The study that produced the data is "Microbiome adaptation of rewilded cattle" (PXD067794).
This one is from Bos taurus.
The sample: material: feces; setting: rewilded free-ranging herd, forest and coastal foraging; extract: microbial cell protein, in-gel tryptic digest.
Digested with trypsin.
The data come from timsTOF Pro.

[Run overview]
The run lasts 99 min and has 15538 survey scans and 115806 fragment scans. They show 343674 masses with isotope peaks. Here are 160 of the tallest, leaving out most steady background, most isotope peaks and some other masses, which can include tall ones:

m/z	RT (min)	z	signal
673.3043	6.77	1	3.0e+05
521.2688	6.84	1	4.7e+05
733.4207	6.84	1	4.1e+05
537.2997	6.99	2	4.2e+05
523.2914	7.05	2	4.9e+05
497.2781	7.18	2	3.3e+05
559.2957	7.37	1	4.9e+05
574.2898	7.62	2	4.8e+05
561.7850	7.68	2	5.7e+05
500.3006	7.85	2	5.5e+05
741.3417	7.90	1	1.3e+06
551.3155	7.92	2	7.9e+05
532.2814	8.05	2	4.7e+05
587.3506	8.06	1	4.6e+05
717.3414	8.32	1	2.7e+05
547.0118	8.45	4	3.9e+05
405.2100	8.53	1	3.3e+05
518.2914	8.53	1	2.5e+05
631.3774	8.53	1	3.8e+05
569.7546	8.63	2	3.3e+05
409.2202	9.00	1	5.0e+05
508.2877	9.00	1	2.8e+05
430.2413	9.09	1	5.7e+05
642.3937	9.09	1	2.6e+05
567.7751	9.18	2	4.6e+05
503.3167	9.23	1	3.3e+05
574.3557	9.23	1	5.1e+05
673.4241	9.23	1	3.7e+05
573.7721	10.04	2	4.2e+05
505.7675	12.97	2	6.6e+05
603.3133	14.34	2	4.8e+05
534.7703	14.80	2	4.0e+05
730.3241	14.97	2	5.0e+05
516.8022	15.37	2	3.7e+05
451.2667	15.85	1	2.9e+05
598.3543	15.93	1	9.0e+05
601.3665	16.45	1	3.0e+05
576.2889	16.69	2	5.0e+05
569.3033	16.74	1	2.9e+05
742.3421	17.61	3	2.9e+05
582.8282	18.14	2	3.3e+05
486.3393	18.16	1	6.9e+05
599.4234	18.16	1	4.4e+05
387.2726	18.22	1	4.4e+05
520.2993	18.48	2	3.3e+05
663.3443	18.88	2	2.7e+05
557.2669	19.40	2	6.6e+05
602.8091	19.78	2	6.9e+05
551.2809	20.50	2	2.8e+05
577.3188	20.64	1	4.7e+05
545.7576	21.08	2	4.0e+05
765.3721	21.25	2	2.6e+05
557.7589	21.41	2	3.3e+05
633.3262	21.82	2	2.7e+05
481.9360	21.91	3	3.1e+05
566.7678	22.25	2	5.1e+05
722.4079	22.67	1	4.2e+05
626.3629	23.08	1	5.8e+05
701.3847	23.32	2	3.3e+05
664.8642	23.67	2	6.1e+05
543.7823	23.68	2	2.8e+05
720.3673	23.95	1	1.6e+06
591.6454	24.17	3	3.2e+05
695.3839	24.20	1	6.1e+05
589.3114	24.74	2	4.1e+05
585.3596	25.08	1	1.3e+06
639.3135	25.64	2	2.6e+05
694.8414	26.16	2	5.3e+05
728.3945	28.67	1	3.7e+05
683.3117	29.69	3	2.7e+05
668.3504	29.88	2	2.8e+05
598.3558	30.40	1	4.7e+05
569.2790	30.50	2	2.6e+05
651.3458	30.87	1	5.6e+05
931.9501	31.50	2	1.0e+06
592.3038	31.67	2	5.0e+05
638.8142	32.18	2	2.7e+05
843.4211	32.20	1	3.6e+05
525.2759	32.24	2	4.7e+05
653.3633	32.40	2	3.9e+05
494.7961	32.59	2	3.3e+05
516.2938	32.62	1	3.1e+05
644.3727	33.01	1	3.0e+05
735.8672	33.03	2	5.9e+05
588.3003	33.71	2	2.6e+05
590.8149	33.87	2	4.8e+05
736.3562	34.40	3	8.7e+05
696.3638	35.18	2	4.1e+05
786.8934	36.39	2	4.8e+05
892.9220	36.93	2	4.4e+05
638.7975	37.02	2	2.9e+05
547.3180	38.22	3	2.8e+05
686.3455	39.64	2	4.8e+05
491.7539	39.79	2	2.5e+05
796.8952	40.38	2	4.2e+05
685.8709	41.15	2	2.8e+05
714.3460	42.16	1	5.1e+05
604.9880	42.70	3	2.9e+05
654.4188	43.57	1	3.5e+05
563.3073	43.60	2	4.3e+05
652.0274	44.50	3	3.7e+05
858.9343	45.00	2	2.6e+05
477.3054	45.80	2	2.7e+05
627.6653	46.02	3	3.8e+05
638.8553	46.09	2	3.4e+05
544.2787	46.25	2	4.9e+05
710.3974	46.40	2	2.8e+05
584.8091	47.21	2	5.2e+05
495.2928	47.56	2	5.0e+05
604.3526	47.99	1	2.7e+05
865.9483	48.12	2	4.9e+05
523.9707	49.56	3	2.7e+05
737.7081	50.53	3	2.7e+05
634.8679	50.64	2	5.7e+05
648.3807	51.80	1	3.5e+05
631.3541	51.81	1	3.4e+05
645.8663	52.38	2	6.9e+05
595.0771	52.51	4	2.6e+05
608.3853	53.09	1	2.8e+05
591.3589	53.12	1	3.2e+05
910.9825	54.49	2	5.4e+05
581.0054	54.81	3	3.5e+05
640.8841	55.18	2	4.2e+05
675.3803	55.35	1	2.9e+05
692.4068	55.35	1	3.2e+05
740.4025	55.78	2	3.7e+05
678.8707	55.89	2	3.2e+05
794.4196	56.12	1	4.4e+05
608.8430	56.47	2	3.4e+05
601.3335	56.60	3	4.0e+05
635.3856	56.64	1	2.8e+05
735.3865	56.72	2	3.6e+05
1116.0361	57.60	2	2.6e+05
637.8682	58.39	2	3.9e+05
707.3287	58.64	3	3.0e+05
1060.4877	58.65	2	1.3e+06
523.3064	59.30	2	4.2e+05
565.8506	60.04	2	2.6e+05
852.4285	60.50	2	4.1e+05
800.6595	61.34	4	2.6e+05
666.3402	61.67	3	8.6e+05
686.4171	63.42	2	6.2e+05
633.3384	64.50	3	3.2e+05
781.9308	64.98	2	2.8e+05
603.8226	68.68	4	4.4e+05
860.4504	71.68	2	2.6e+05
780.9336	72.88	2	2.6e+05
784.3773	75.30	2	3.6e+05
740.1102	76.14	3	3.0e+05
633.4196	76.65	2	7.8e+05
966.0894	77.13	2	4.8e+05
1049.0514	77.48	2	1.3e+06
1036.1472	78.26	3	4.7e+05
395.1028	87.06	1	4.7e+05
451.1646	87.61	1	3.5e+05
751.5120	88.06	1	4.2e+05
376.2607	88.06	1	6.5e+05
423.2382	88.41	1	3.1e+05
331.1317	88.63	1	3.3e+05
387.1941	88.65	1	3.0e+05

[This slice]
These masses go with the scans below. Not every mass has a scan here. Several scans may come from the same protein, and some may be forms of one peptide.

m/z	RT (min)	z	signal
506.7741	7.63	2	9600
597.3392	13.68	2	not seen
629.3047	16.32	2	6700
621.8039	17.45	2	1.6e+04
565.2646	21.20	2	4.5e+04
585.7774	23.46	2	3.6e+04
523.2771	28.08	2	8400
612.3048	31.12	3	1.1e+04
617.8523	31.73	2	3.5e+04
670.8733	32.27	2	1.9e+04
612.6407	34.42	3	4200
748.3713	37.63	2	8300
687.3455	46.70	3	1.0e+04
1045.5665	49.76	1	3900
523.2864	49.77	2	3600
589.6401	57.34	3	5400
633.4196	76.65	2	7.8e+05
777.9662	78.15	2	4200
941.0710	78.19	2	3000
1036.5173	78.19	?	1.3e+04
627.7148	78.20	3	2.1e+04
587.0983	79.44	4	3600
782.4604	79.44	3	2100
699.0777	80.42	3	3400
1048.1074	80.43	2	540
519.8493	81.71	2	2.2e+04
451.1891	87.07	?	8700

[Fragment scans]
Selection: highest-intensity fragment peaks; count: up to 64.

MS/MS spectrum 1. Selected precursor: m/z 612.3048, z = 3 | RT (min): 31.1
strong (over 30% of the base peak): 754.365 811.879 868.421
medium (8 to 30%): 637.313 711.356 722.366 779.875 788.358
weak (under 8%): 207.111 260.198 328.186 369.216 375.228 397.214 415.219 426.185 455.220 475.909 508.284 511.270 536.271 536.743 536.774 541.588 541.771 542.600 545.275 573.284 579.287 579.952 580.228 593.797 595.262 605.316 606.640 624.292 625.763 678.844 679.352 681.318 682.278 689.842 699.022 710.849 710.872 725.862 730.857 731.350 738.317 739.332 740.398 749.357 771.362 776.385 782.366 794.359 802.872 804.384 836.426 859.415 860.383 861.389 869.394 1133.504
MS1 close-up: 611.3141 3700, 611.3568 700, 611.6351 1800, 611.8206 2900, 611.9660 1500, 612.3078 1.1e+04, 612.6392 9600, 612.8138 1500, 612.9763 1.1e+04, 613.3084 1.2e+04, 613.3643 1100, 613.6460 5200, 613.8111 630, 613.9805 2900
Putative peptide: VLDSFSNGM[+15.9949]KHLDDLK
Assignment confidence: near certain
Source protein: Hemoglobin subunit beta (HBB, P02070) (or a close relative)
Fragment ions: 260.198 is y2, 328.186 is b3, 375.228 is y3, 397.214 is b4-18, 415.219 is b4, 536.774 is y9^2, 541.588 is y14^3, 579.287 is y15^3, 593.797 is y10^2, 605.316 is y11-64^2, 606.640 is precursor-17^3, 637.313 is y11^2, 710.849 is y12^2, 711.356 is y12^2 13C, 722.366 is y13-64^2, 730.857 is b13^2, 740.398 is y6, 754.365 is y13^2, 779.875 is y14-64^2, 788.358 is b14^2, 802.872 is y14-18^2, 811.879 is y14^2, 836.426 is y15-64^2, 859.415 is y15-18^2, 868.421 is y15^2

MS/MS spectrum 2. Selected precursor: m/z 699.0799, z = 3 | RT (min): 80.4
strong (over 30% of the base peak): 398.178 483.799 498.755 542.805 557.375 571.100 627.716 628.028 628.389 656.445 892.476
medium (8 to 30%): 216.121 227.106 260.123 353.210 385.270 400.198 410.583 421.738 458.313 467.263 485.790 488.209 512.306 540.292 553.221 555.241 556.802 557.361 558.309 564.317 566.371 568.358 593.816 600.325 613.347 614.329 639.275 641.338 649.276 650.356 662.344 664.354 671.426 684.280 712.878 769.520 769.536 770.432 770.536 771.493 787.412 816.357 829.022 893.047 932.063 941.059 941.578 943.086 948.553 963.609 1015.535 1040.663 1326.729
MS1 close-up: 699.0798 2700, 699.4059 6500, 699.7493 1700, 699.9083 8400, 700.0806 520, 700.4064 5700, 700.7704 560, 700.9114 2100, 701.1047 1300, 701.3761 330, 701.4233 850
Putative peptide: VDPENFKLLGNVLVVVLAR
Assignment confidence: likely
Source protein: Hemoglobin subunit beta (HBB, P02070) (or a close relative), if the peptide is right
Fragment ions: 385.270 is y7^2, 458.313 is y4, 555.241 is b5, 557.375 is y5, 568.358 is y11-17^2, 614.329 is b11^2, 627.716 is y17^3, 656.445 is y6, 769.536 is y7, 932.063 is y17-18^2, 941.059 is y17^2, 1326.729 is b12

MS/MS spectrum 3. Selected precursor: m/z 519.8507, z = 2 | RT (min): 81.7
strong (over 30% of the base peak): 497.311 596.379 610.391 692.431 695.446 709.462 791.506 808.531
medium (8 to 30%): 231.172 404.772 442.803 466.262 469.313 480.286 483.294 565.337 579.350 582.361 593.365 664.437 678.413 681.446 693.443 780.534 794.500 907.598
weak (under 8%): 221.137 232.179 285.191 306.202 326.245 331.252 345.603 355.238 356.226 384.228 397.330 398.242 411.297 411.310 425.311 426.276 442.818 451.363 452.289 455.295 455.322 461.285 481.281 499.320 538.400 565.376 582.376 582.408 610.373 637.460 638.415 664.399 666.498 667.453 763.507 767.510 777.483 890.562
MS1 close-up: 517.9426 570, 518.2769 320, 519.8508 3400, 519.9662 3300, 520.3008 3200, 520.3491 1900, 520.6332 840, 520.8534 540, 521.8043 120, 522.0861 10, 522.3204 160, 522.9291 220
Putative peptide: LLGNVLVVVL
Assignment confidence: near certain
Source protein: Hemoglobin subunit beta (HBB, P02070) (or a close relative)
Fragment ions: 231.172 is y2, 384.228 is int. LGNV, 398.242 is b4, 411.297 is y4-18, 469.313 is a5, 480.286 is b5-17, 497.311 is b5, 593.365 is b6-17, 610.391 is b6, 692.431 is b7-17, 709.462 is b7, 780.534 is a8, 791.506 is b8-17, 808.531 is b8, 890.562 is b9-17, 907.598 is b9

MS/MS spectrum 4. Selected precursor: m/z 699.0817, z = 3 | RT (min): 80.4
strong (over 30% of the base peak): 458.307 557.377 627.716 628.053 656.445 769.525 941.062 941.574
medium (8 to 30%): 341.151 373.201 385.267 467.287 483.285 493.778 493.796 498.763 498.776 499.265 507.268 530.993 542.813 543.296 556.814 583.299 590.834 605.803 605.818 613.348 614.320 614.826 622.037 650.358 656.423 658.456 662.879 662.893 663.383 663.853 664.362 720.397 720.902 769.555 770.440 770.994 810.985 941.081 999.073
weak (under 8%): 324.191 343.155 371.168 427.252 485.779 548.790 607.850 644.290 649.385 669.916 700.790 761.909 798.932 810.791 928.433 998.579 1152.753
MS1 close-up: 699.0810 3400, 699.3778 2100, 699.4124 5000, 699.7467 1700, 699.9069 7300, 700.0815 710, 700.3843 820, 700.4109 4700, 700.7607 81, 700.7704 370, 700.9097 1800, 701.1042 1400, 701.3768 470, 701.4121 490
Putative peptide: VDPENFKLLGNVLVVVLAR
Assignment confidence: near certain
Source protein: Hemoglobin subunit beta (HBB, P02070) (or a close relative)
Fragment ions: 385.267 is y7^2, 458.307 is y4, 548.790 is b10-17^2, 557.377 is y5, 605.803 is b11-17^2, 614.320 is b11^2, 614.826 is b11^2 13C, 627.716 is y17^3, 628.053 is y17^3 13C, 656.445 is y6, 663.853 is b12^2, 720.397 is b13^2, 720.902 is b13^2 13C, 769.525 is y7, 770.994 is y14^2, 941.062 is y17^2, 998.579 is y18^2, 999.073 is y18^2 13C, 1152.753 is y11

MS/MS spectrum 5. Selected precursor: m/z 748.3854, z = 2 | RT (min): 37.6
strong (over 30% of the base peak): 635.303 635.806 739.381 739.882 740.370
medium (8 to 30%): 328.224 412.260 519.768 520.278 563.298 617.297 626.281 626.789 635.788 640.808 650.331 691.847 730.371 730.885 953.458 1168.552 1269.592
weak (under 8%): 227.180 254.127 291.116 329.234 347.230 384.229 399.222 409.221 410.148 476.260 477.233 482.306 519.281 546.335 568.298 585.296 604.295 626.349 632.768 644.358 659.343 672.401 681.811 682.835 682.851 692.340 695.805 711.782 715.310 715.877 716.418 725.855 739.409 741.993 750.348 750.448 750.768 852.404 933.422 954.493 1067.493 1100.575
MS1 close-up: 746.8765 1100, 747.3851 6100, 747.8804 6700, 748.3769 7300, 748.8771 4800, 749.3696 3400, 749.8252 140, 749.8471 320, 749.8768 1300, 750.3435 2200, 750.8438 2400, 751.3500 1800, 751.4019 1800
Putative peptide: ILTTNTW[+15.9949]SSELSK
Assignment confidence: very likely
Source protein: UDP-glucose 6-dehydrogenase (UGDH, P12378)
Fragment ions: 227.180 is b2, 328.224 is b3, 347.230 is y3, 477.233 is y8^2, 563.298 is y5, 626.349 is b6-18, 626.789 is y11-17^2, 635.303 is y11^2, 635.806 is y11^2 13C, 644.358 is b6, 650.331 is y6, 682.835 is y12-18^2, 691.847 is y12^2, 739.381 is precursor-18^2, 739.882 is precursor-17^2, 852.404 is y7, 953.458 is y8, 1067.493 is y9, 1168.552 is y10, 1269.592 is y11

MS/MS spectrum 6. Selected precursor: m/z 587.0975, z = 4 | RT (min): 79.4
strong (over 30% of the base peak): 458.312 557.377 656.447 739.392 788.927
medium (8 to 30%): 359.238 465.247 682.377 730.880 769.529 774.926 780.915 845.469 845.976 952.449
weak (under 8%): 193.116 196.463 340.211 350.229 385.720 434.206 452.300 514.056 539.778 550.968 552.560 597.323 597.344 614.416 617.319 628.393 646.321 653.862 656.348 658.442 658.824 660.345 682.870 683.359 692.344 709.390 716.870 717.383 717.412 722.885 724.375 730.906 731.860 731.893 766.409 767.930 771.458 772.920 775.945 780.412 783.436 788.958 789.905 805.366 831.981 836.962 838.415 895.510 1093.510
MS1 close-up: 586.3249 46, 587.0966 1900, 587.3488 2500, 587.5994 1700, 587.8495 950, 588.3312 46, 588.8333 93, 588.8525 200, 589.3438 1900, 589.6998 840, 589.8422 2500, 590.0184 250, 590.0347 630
Compared with scan 4, the neutral mass is about 250.14 Da heavier. Recurring here: that scan's y4, y5, y6 and y7. Moved by the same mass, divided by the ion's charge: scan 4's b11^2 to 739.392 (b13^2 here), b12^2 to 788.927 (b14^2 here), b13^2 to 845.469 (b15^2 here).
Putative peptide: LHVDPENFKLLGNVLVVVLAR
Assignment confidence: near certain
Source protein: Hemoglobin subunit beta (HBB, P02070) (or a close relative)
Fragment ions: 359.238 is y3, 458.312 is y4, 465.247 is b4, 557.377 is y5, 597.323 is b10^2, 653.862 is b11^2, 656.447 is y6, 682.377 is b12^2, 730.880 is b13-17^2, 739.392 is b13^2, 769.529 is y7, 780.412 is b14-17^2, 788.927 is b14^2, 836.962 is b15-17^2, 845.469 is b15^2, 845.976 is b15^2 13C, 952.449 is b8

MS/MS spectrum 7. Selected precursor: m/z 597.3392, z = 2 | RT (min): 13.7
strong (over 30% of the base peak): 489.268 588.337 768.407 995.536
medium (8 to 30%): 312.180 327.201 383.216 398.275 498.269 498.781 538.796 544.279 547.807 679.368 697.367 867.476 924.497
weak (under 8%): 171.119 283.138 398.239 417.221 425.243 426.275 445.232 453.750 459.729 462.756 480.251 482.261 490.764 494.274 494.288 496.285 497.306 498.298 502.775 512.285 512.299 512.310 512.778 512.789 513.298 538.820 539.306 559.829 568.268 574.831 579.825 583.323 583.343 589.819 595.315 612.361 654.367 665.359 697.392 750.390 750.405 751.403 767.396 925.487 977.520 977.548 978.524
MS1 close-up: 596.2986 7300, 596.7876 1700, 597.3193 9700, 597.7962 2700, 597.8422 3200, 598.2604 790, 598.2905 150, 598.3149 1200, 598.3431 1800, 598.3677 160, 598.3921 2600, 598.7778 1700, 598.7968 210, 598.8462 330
Putative peptide: not identified

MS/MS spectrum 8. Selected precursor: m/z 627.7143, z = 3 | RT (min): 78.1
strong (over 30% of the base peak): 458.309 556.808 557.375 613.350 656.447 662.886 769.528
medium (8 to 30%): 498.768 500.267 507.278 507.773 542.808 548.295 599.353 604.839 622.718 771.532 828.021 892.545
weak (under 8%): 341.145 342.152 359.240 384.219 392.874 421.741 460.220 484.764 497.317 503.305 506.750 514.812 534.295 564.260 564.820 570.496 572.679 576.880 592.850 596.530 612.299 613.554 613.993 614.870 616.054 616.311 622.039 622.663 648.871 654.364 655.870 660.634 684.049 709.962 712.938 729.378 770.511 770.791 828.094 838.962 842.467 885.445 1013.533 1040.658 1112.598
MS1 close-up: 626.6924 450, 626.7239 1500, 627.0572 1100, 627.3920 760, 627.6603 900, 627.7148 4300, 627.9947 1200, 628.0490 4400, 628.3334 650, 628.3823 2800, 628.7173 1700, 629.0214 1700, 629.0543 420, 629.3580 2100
Relative to scan 4, this peptide measures about 214.10 Da lighter. Shared peaks include that scan's y4, y5, y6 and y7. Shifted by that mass, divided by the ion's charge: scan 4's b11^2 to 507.278 (b9^2 here), b12^2 to 556.808 (b10^2 here), b13^2 to 613.350 (b11^2 here).
Putative peptide: PENFKLLGNVLVVVLAR
Assignment confidence: near certain
Source protein: Hemoglobin subunit beta (HBB, P02070) (or a close relative)
Fragment ions: 341.145 is b3, 359.240 is y3, 421.741 is b7^2, 458.309 is y4, 498.768 is b9-17^2, 507.278 is b9^2, 548.295 is b10-17^2, 556.808 is b10^2, 557.375 is y5, 576.880 is y11^2, 604.839 is b11-17^2, 613.350 is b11^2, 616.311 is b5, 622.039 is precursor-17^3, 654.364 is b12-17^2, 656.447 is y6, 662.886 is b12^2, 769.528 is y7, 828.021 is y15^2, 842.467 is b7, 892.545 is y16^2, 1013.533 is b9, 1112.598 is b10

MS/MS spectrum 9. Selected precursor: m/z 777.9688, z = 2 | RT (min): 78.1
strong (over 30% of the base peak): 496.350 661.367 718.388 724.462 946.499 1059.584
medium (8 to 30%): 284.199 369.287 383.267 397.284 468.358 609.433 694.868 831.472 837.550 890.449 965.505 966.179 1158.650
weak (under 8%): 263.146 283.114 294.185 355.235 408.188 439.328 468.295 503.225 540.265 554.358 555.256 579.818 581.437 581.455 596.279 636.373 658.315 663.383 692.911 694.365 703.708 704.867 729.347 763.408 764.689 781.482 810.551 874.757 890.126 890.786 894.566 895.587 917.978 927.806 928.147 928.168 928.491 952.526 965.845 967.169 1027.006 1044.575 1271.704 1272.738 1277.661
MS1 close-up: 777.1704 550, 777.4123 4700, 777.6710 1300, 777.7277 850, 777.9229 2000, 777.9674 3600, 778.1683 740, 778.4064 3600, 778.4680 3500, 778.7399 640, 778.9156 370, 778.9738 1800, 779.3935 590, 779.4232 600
Putative peptide: LGIIVLDIGPGNVFK
Assignment confidence: near certain
Source protein: Adhesion G protein-coupled receptor G3 (ADGRG3, F1MN89)
Fragment ions: 284.199 is b3, 294.185 is y2, 369.287 is a4, 383.267 is int. GIIV, 397.284 is b4, 439.328 is int. IIVL, 468.358 is a5, 496.350 is b5, 581.437 is a6, 609.433 is b6, 636.373 is y12^2, 661.367 is y6, 692.911 is y13^2, 718.388 is y7, 724.462 is b7, 831.472 is y8, 837.550 is b8, 894.566 is b9, 928.491 is y9-18, 946.499 is y9, 1059.584 is y10, 1158.650 is y11

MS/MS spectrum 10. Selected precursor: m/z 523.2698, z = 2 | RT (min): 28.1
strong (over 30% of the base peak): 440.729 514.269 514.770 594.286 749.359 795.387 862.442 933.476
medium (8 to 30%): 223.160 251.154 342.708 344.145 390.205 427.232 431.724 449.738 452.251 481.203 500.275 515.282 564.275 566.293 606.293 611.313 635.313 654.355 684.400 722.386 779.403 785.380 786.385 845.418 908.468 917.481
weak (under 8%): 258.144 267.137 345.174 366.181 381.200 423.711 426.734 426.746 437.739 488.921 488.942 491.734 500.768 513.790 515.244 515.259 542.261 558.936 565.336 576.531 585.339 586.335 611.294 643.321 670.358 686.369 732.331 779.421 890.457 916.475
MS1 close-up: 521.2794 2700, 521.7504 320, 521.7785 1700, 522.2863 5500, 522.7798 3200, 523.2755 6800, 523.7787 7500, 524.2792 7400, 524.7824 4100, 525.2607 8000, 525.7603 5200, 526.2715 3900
Putative peptide: HLDDLKGTF
Assignment confidence: near certain
Source protein: Hemoglobin subunit beta (HBB, P02070) (or a close relative)
Fragment ions: 251.154 is b2, 267.137 is y2, 344.145 is int. LDD, 366.181 is b3, 381.200 is b7-18^2, 390.205 is b7^2, 431.724 is b8-18^2, 440.729 is b8^2, 452.251 is y4, 481.203 is b4, 514.269 is precursor-18^2, 514.770 is precursor-18^2 13C, 565.336 is y5, 566.293 is a5, 594.286 is b5, 722.386 is b6, 779.403 is b7, 795.387 is y7, 862.442 is b8-18, 890.457 is y8-18, 908.468 is y8

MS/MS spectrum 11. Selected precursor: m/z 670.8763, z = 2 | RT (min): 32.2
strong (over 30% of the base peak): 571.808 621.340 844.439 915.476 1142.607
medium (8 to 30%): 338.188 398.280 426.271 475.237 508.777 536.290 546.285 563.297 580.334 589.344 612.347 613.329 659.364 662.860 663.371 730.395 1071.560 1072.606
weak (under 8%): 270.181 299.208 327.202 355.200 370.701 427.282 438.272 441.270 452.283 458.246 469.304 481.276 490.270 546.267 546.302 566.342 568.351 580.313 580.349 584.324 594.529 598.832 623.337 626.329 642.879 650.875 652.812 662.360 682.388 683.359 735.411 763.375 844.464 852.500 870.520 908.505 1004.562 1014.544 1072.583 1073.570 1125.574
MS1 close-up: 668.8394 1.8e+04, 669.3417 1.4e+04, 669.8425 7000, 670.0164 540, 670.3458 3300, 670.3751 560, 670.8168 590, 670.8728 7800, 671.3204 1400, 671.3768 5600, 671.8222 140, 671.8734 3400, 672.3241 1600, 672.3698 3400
Putative peptide: VVAGVANALAHRY
Assignment confidence: near certain
Source protein: Hemoglobin subunit beta (HBB, P02070) (or a close relative)
Fragment ions: 270.181 is b3, 299.208 is a4, 327.202 is b4, 338.188 is y2, 398.280 is a5, 426.271 is b5, 458.246 is y8^2, 475.237 is y3, 536.290 is y10^2, 546.285 is y4, 563.297 is y11-17^2, 571.808 is y11^2, 580.334 is b12^2, 621.340 is y12^2, 659.364 is y5, 662.360 is precursor-17^2, 682.388 is b8, 730.395 is y6, 844.439 is y7, 915.476 is y8, 1014.544 is y9, 1071.560 is y10, 1125.574 is y11-17, 1142.607 is y11

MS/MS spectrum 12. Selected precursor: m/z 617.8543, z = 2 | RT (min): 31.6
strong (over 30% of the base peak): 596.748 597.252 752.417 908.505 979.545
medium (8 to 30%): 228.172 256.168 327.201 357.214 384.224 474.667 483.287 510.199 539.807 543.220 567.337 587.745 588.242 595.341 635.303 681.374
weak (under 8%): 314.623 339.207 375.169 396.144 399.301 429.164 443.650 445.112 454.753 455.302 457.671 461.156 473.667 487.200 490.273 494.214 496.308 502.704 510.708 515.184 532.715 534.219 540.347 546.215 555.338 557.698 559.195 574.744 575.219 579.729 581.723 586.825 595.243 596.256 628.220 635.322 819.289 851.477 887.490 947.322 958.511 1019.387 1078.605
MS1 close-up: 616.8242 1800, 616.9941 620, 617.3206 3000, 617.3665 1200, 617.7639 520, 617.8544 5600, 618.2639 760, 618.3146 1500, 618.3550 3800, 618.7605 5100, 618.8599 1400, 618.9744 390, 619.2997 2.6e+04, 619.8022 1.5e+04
Putative peptide: [+57.0215]-VVAGVANALAHR
Assignment confidence: likely
Source protein: Hemoglobin subunit beta (HBB, P02070) (or a close relative), if the peptide is right
Fragment ions: 228.172 is a2, 256.168 is b2, 327.201 is b3, 384.224 is b4, 454.753 is y9^2, 483.287 is b5, 490.273 is y10^2, 496.308 is y4, 539.807 is y11^2, 567.337 is y5, 681.374 is y6, 752.417 is y7, 851.477 is y8, 908.505 is y9, 979.545 is y10, 1078.605 is y11

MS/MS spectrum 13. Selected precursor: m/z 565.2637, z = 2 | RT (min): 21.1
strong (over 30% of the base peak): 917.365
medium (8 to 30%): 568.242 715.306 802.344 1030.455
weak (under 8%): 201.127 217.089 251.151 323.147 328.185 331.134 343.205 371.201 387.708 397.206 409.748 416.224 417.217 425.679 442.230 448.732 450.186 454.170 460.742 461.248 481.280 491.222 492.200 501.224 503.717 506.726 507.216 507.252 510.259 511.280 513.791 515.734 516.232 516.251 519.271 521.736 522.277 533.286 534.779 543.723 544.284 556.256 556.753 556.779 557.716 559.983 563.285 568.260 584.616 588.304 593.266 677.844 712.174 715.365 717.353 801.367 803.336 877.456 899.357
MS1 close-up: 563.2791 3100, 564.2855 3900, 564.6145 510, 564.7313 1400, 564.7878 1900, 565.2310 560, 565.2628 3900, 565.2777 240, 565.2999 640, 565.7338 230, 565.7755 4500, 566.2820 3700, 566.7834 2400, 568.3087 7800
Putative peptide: VLDSFSNGM[+31.9898]K
Assignment confidence: very likely
Source protein: Hemoglobin subunit beta (HBB, P02070) (or a close relative)
Fragment ions: 328.185 is b3, 397.206 is b4-18, 450.186 is y8-18^2, 506.726 is y9-18^2, 507.216 is y9-17^2, 515.734 is y9^2, 516.232 is y9^2 13C, 544.284 is b5-18, 556.256 is precursor-18^2, 556.753 is precursor-17^2, 568.242 is y5, 715.306 is y6, 802.344 is y7, 899.357 is y8-18, 917.365 is y8, 1030.455 is y9

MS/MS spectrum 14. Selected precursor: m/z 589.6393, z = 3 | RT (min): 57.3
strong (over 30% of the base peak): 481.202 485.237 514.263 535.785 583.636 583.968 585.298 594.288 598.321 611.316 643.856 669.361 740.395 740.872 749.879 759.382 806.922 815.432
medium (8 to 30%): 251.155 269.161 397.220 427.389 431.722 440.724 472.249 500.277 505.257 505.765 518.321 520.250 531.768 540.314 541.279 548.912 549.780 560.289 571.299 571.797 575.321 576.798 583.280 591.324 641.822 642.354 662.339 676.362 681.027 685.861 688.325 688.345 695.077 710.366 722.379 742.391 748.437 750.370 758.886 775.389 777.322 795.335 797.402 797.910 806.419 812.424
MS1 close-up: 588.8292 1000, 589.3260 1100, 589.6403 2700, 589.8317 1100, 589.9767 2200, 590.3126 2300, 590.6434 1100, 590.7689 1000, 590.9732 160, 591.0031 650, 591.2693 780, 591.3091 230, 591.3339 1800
Against scan 10, the neutral mass is about 721.37 Da heavier. The peaks in common include scan 10's b2, b4, b5, b6 and b8^2.
Putative peptide: HLDDLKGTFAALSELH
Assignment confidence: near certain
Source protein: Hemoglobin subunit beta (HBB, P02070) (or a close relative)
Fragment ions: 251.155 is b2, 269.161 is y2, 431.722 is b8-18^2, 440.724 is b8^2, 481.202 is b4, 485.237 is y4, 505.257 is b9-18^2, 514.263 is b9^2, 541.279 is b10-17^2, 549.780 is b10^2, 576.798 is b11-17^2, 583.636 is precursor-18^3, 583.968 is precursor-17^3, 585.298 is b11^2, 594.288 is b5, 598.321 is y5, 643.856 is y12^2, 669.361 is y6, 676.362 is b13-18^2, 722.379 is b6, 740.395 is y7, 740.872 is b14-18^2, 749.879 is b14^2, 750.370 is y14-17^2, 758.886 is y14^2, 759.382 is y14^2 13C, 797.402 is b15-18^2, 797.910 is b15-17^2, 806.419 is b15^2, 806.922 is y15-17^2, 815.432 is y15^2

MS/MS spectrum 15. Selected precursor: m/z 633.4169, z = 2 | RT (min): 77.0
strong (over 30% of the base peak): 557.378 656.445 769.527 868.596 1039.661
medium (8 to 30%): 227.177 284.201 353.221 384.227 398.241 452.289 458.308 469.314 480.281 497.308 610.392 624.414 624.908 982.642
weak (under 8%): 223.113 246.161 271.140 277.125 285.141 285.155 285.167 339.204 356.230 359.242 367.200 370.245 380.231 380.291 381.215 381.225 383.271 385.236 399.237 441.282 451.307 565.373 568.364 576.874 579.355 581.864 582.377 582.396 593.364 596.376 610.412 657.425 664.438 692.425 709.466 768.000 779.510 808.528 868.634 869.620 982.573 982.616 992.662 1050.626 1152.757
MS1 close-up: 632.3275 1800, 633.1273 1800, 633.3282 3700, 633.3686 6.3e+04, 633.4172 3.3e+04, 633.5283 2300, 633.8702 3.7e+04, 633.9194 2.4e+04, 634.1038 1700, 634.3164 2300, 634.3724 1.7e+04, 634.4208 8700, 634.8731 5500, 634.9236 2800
Relative to scan 3, this peptide measures about 227.13 Da heavier. The peaks in common include scan 3's b4, b5, b6, b7 and b8. Moved by the same mass: scan 3's y2 to 458.308 (y4 here).
Putative peptide: LLGNVLVVVLAR
Assignment confidence: near certain
Source protein: Hemoglobin subunit beta (HBB, P02070) (or a close relative)
Fragment ions: 227.177 is b2, 246.161 is y2, 271.140 is int. GNV, 284.201 is b3, 285.155 is int. LGN, 359.242 is y3, 370.245 is a4, 380.231 is b4-18, 381.215 is b4-17, 384.227 is int. LGNV, 398.241 is b4, 441.282 is y4-17, 458.308 is y4, 469.314 is a5, 480.281 is b5-17, 497.308 is b5, 557.378 is y5, 568.364 is y11-17^2, 576.874 is y11^2, 582.396 is a6, 593.364 is b6-17, 610.392 is b6, 624.414 is precursor-18^2, 624.908 is precursor-17^2, 656.445 is y6, 692.425 is b7-17, 709.466 is b7, 769.527 is y7, 808.528 is b8, 868.596 is y8, 982.642 is y9, 1039.661 is y10, 1152.757 is y11

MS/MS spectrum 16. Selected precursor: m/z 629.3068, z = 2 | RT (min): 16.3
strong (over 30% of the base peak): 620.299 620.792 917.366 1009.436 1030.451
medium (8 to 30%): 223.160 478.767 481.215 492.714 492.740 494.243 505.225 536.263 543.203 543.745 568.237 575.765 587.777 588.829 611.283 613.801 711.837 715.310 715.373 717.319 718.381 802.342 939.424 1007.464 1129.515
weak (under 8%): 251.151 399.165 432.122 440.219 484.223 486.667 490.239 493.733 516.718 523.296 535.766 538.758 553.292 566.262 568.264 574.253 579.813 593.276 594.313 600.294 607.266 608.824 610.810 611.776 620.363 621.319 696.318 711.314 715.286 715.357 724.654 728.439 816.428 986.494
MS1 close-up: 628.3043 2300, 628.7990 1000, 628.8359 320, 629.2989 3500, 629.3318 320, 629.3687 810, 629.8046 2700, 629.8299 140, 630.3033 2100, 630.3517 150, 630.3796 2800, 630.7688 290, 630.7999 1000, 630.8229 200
Relative to scan 13, the neutral mass is about 128.09 Da heavier. Recurring here: scan 13's y5, y6, y7, y8 and y9.
Putative peptide: KVLDSFSNGM[+31.9898]K
Assignment confidence: very likely
Source protein: Hemoglobin subunit beta (HBB, P02070) (or a close relative)
Fragment ions: 481.215 is y4, 568.237 is y5, 620.299 is precursor-18^2, 620.792 is precursor-17^2, 715.310 is y6, 802.342 is y7, 917.366 is y8, 1030.451 is y9, 1129.515 is y10

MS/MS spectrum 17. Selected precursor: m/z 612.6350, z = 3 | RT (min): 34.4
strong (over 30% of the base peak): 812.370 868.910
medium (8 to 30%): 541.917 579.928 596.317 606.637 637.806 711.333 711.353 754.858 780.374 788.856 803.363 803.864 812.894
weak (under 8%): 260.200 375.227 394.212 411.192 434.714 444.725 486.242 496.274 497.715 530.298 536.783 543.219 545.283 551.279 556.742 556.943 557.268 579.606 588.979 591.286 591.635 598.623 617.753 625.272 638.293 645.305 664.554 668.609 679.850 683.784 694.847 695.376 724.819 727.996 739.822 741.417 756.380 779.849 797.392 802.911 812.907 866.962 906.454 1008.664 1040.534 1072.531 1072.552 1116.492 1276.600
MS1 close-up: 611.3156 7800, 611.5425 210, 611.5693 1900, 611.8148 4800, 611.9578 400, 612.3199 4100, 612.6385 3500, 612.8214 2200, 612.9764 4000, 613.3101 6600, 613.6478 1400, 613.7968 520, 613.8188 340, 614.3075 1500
Relative to scan 1, the neutral mass is about 0.99 Da heavier. The peaks in common include that scan's y2, y3 and y9^2. Moved by the same mass, divided by the ion's charge: that scan's b14^2 to 788.856, y11^2 to 637.806, y12^2 to 711.333, y13^2 to 754.858, y14^2 to 812.370.
Putative peptide: VLDSFSN[+0.9840]GM[+15.9949]KHLDDLK
Assignment confidence: likely
Alternatives: VLDSFSN[+0.9840]GMKH[+15.9949]LDDLK - long shot
These differ only in where the modification sits.
Source protein: Hemoglobin subunit beta (HBB, P02070) (or a close relative)
Fragment ions (top candidate): 260.200 is y2, 375.227 is y3, 536.783 is y9^2, 541.917 is y14^3, 606.637 is precursor-18^3, 637.806 is y11^2, 711.333 is y12^2, 754.858 is y13^2, 779.849 is b14-18^2, 780.374 is y14-64^2, 788.856 is b14^2, 803.363 is b8-18, 803.864 is y14-17^2, 812.370 is y14^2, 868.910 is y15^2, 1072.552 is y9

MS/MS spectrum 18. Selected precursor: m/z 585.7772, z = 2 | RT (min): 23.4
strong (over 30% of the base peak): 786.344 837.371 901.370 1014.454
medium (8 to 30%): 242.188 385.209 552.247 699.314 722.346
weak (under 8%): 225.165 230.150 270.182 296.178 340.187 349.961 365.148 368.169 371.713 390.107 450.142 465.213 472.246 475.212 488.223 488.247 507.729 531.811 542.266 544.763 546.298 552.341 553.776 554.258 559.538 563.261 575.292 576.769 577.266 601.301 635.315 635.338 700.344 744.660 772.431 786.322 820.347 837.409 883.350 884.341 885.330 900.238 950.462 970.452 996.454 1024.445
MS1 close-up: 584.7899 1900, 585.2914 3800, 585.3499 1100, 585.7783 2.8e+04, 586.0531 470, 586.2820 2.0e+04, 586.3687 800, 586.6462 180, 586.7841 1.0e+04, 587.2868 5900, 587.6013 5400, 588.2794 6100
Putative peptide: [+57.0215]-VLDSFSNGM[+15.9949]K
Assignment confidence: likely
Source protein: Hemoglobin subunit beta (HBB, P02070) (or a close relative), if the peptide is right
Fragment ions: 230.150 is y2-64, 242.188 is a2, 270.182 is b2, 385.209 is b3, 465.213 is y4, 472.246 is b4, 488.247 is y5-64, 507.729 is y9^2, 552.247 is y5, 553.776 is precursor-64^2, 576.769 is precursor-18^2, 577.266 is precursor-17^2, 601.301 is b5-18, 635.315 is y6-64, 699.314 is y6, 722.346 is y7-64, 786.344 is y7, 837.371 is y8-64, 883.350 is y8-18, 884.341 is y8-17, 901.370 is y8, 950.462 is y9-64, 996.454 is y9-18, 1014.454 is y9, 1024.445 is b9

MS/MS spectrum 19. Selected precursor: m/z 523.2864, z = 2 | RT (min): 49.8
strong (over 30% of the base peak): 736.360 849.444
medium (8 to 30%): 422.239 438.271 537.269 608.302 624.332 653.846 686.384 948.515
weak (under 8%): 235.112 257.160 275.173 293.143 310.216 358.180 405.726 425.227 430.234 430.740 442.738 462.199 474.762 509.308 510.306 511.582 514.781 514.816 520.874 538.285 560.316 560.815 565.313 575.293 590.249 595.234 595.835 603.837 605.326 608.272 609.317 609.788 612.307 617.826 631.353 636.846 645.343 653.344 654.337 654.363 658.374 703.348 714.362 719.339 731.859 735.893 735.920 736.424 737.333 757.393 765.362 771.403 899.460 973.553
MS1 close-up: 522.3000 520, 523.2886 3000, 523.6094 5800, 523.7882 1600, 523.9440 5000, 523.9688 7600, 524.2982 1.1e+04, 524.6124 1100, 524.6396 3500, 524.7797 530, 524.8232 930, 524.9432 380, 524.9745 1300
Putative peptide: PVLQADFQK
Assignment confidence: near certain
Source protein: Hemoglobin subunit beta (HBB, P02070) (or a close relative)
Fragment ions: 257.160 is y2-18, 275.173 is y2, 310.216 is b3, 422.239 is y3, 425.227 is y7^2, 438.271 is b4, 462.199 is int. QADF, 474.762 is y8^2, 509.308 is b5, 514.781 is precursor-17^2, 537.269 is y4, 608.302 is y5, 624.332 is b6, 719.339 is y6-17, 736.360 is y6, 771.403 is b7, 849.444 is y7, 899.460 is b8, 948.515 is y8

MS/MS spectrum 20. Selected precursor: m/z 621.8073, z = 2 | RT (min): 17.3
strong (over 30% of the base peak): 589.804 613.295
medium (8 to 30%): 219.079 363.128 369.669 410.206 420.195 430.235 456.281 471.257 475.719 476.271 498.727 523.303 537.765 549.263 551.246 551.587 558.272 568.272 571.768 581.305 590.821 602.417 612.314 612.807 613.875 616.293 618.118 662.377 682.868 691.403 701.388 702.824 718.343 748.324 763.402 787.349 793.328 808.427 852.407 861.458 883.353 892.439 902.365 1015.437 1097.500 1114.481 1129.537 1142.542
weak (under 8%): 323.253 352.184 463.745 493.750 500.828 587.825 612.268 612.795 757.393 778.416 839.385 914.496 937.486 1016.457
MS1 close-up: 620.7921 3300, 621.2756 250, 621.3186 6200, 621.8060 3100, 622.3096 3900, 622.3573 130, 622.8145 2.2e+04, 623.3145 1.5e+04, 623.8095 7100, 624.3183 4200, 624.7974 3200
Putative peptide: KVLDSFSN[+0.9840]GM[+15.9949]K
Assignment confidence: toss-up
Source protein: Hemoglobin subunit beta (HBB, P02070) (or a close relative), if the peptide is right
Fragment ions: 456.281 is b4, 589.804 is precursor-64^2, 612.795 is precursor-18^2, 613.295 is precursor-17^2, 892.439 is b8, 902.365 is y8, 1015.437 is y9, 1097.500 is y10-17

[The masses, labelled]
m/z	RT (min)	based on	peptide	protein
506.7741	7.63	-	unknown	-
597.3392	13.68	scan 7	unknown	-
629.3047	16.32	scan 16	KVLDSFSNGM[+31.9898]K	HBB (or a close relative)
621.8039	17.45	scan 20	KVLDSFSN[+0.9840]GM[+15.9949]K (uncertain)	HBB (or a close relative), if the peptide is right
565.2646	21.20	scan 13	VLDSFSNGM[+31.9898]K	HBB (or a close relative)
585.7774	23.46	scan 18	[+57.0215]-VLDSFSNGM[+15.9949]K (uncertain)	HBB (or a close relative), if the peptide is right
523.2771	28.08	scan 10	HLDDLKGTF	HBB (or a close relative)
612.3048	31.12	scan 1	VLDSFSNGM[+15.9949]KHLDDLK	HBB (or a close relative)
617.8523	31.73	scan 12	[+57.0215]-VVAGVANALAHR (uncertain)	HBB (or a close relative), if the peptide is right
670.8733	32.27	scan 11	VVAGVANALAHRY	HBB (or a close relative)
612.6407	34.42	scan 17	VLDSFSN[+0.9840]GM[+15.9949]KHLDDLK (site uncertain)	HBB (or a close relative)
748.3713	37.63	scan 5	ILTTNTW[+15.9949]SSELSK	UGDH
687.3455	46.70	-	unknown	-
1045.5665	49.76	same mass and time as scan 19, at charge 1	PVLQADFQK	HBB (or a close relative)
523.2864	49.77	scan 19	PVLQADFQK	HBB (or a close relative)
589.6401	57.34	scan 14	HLDDLKGTFAALSELH	HBB (or a close relative)
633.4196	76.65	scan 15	LLGNVLVVVLAR	HBB (or a close relative)
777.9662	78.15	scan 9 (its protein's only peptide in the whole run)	LGIIVLDIGPGNVFK	ADGRG3 (rests on one peptide)
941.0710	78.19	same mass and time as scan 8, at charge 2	PENFKLLGNVLVVVLAR	HBB (or a close relative)
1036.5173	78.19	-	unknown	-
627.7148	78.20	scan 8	PENFKLLGNVLVVVLAR	HBB (or a close relative)
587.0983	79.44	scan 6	LHVDPENFKLLGNVLVVVLAR	HBB (or a close relative)
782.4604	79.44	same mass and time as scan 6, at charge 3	LHVDPENFKLLGNVLVVVLAR	HBB (or a close relative)
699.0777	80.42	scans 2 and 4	VDPENFKLLGNVLVVVLAR	HBB (or a close relative)
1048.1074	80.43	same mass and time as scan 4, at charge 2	VDPENFKLLGNVLVVVLAR	HBB (or a close relative)
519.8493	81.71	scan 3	LLGNVLVVVL	HBB (or a close relative)
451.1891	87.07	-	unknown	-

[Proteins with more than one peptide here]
- Scans 1, 3, 4, 6, 8, 10, 11, 13, 14, 15, 16, 17 and 19: 12 peptides of Hemoglobin subunit beta (HBB, P02070). These scans cover residues 65-91, 95-115 and 123-144 of its 145 residues. 2 of the peptides could also come from a close relative. Scans 2, 12, 18 and 20 may belong here too.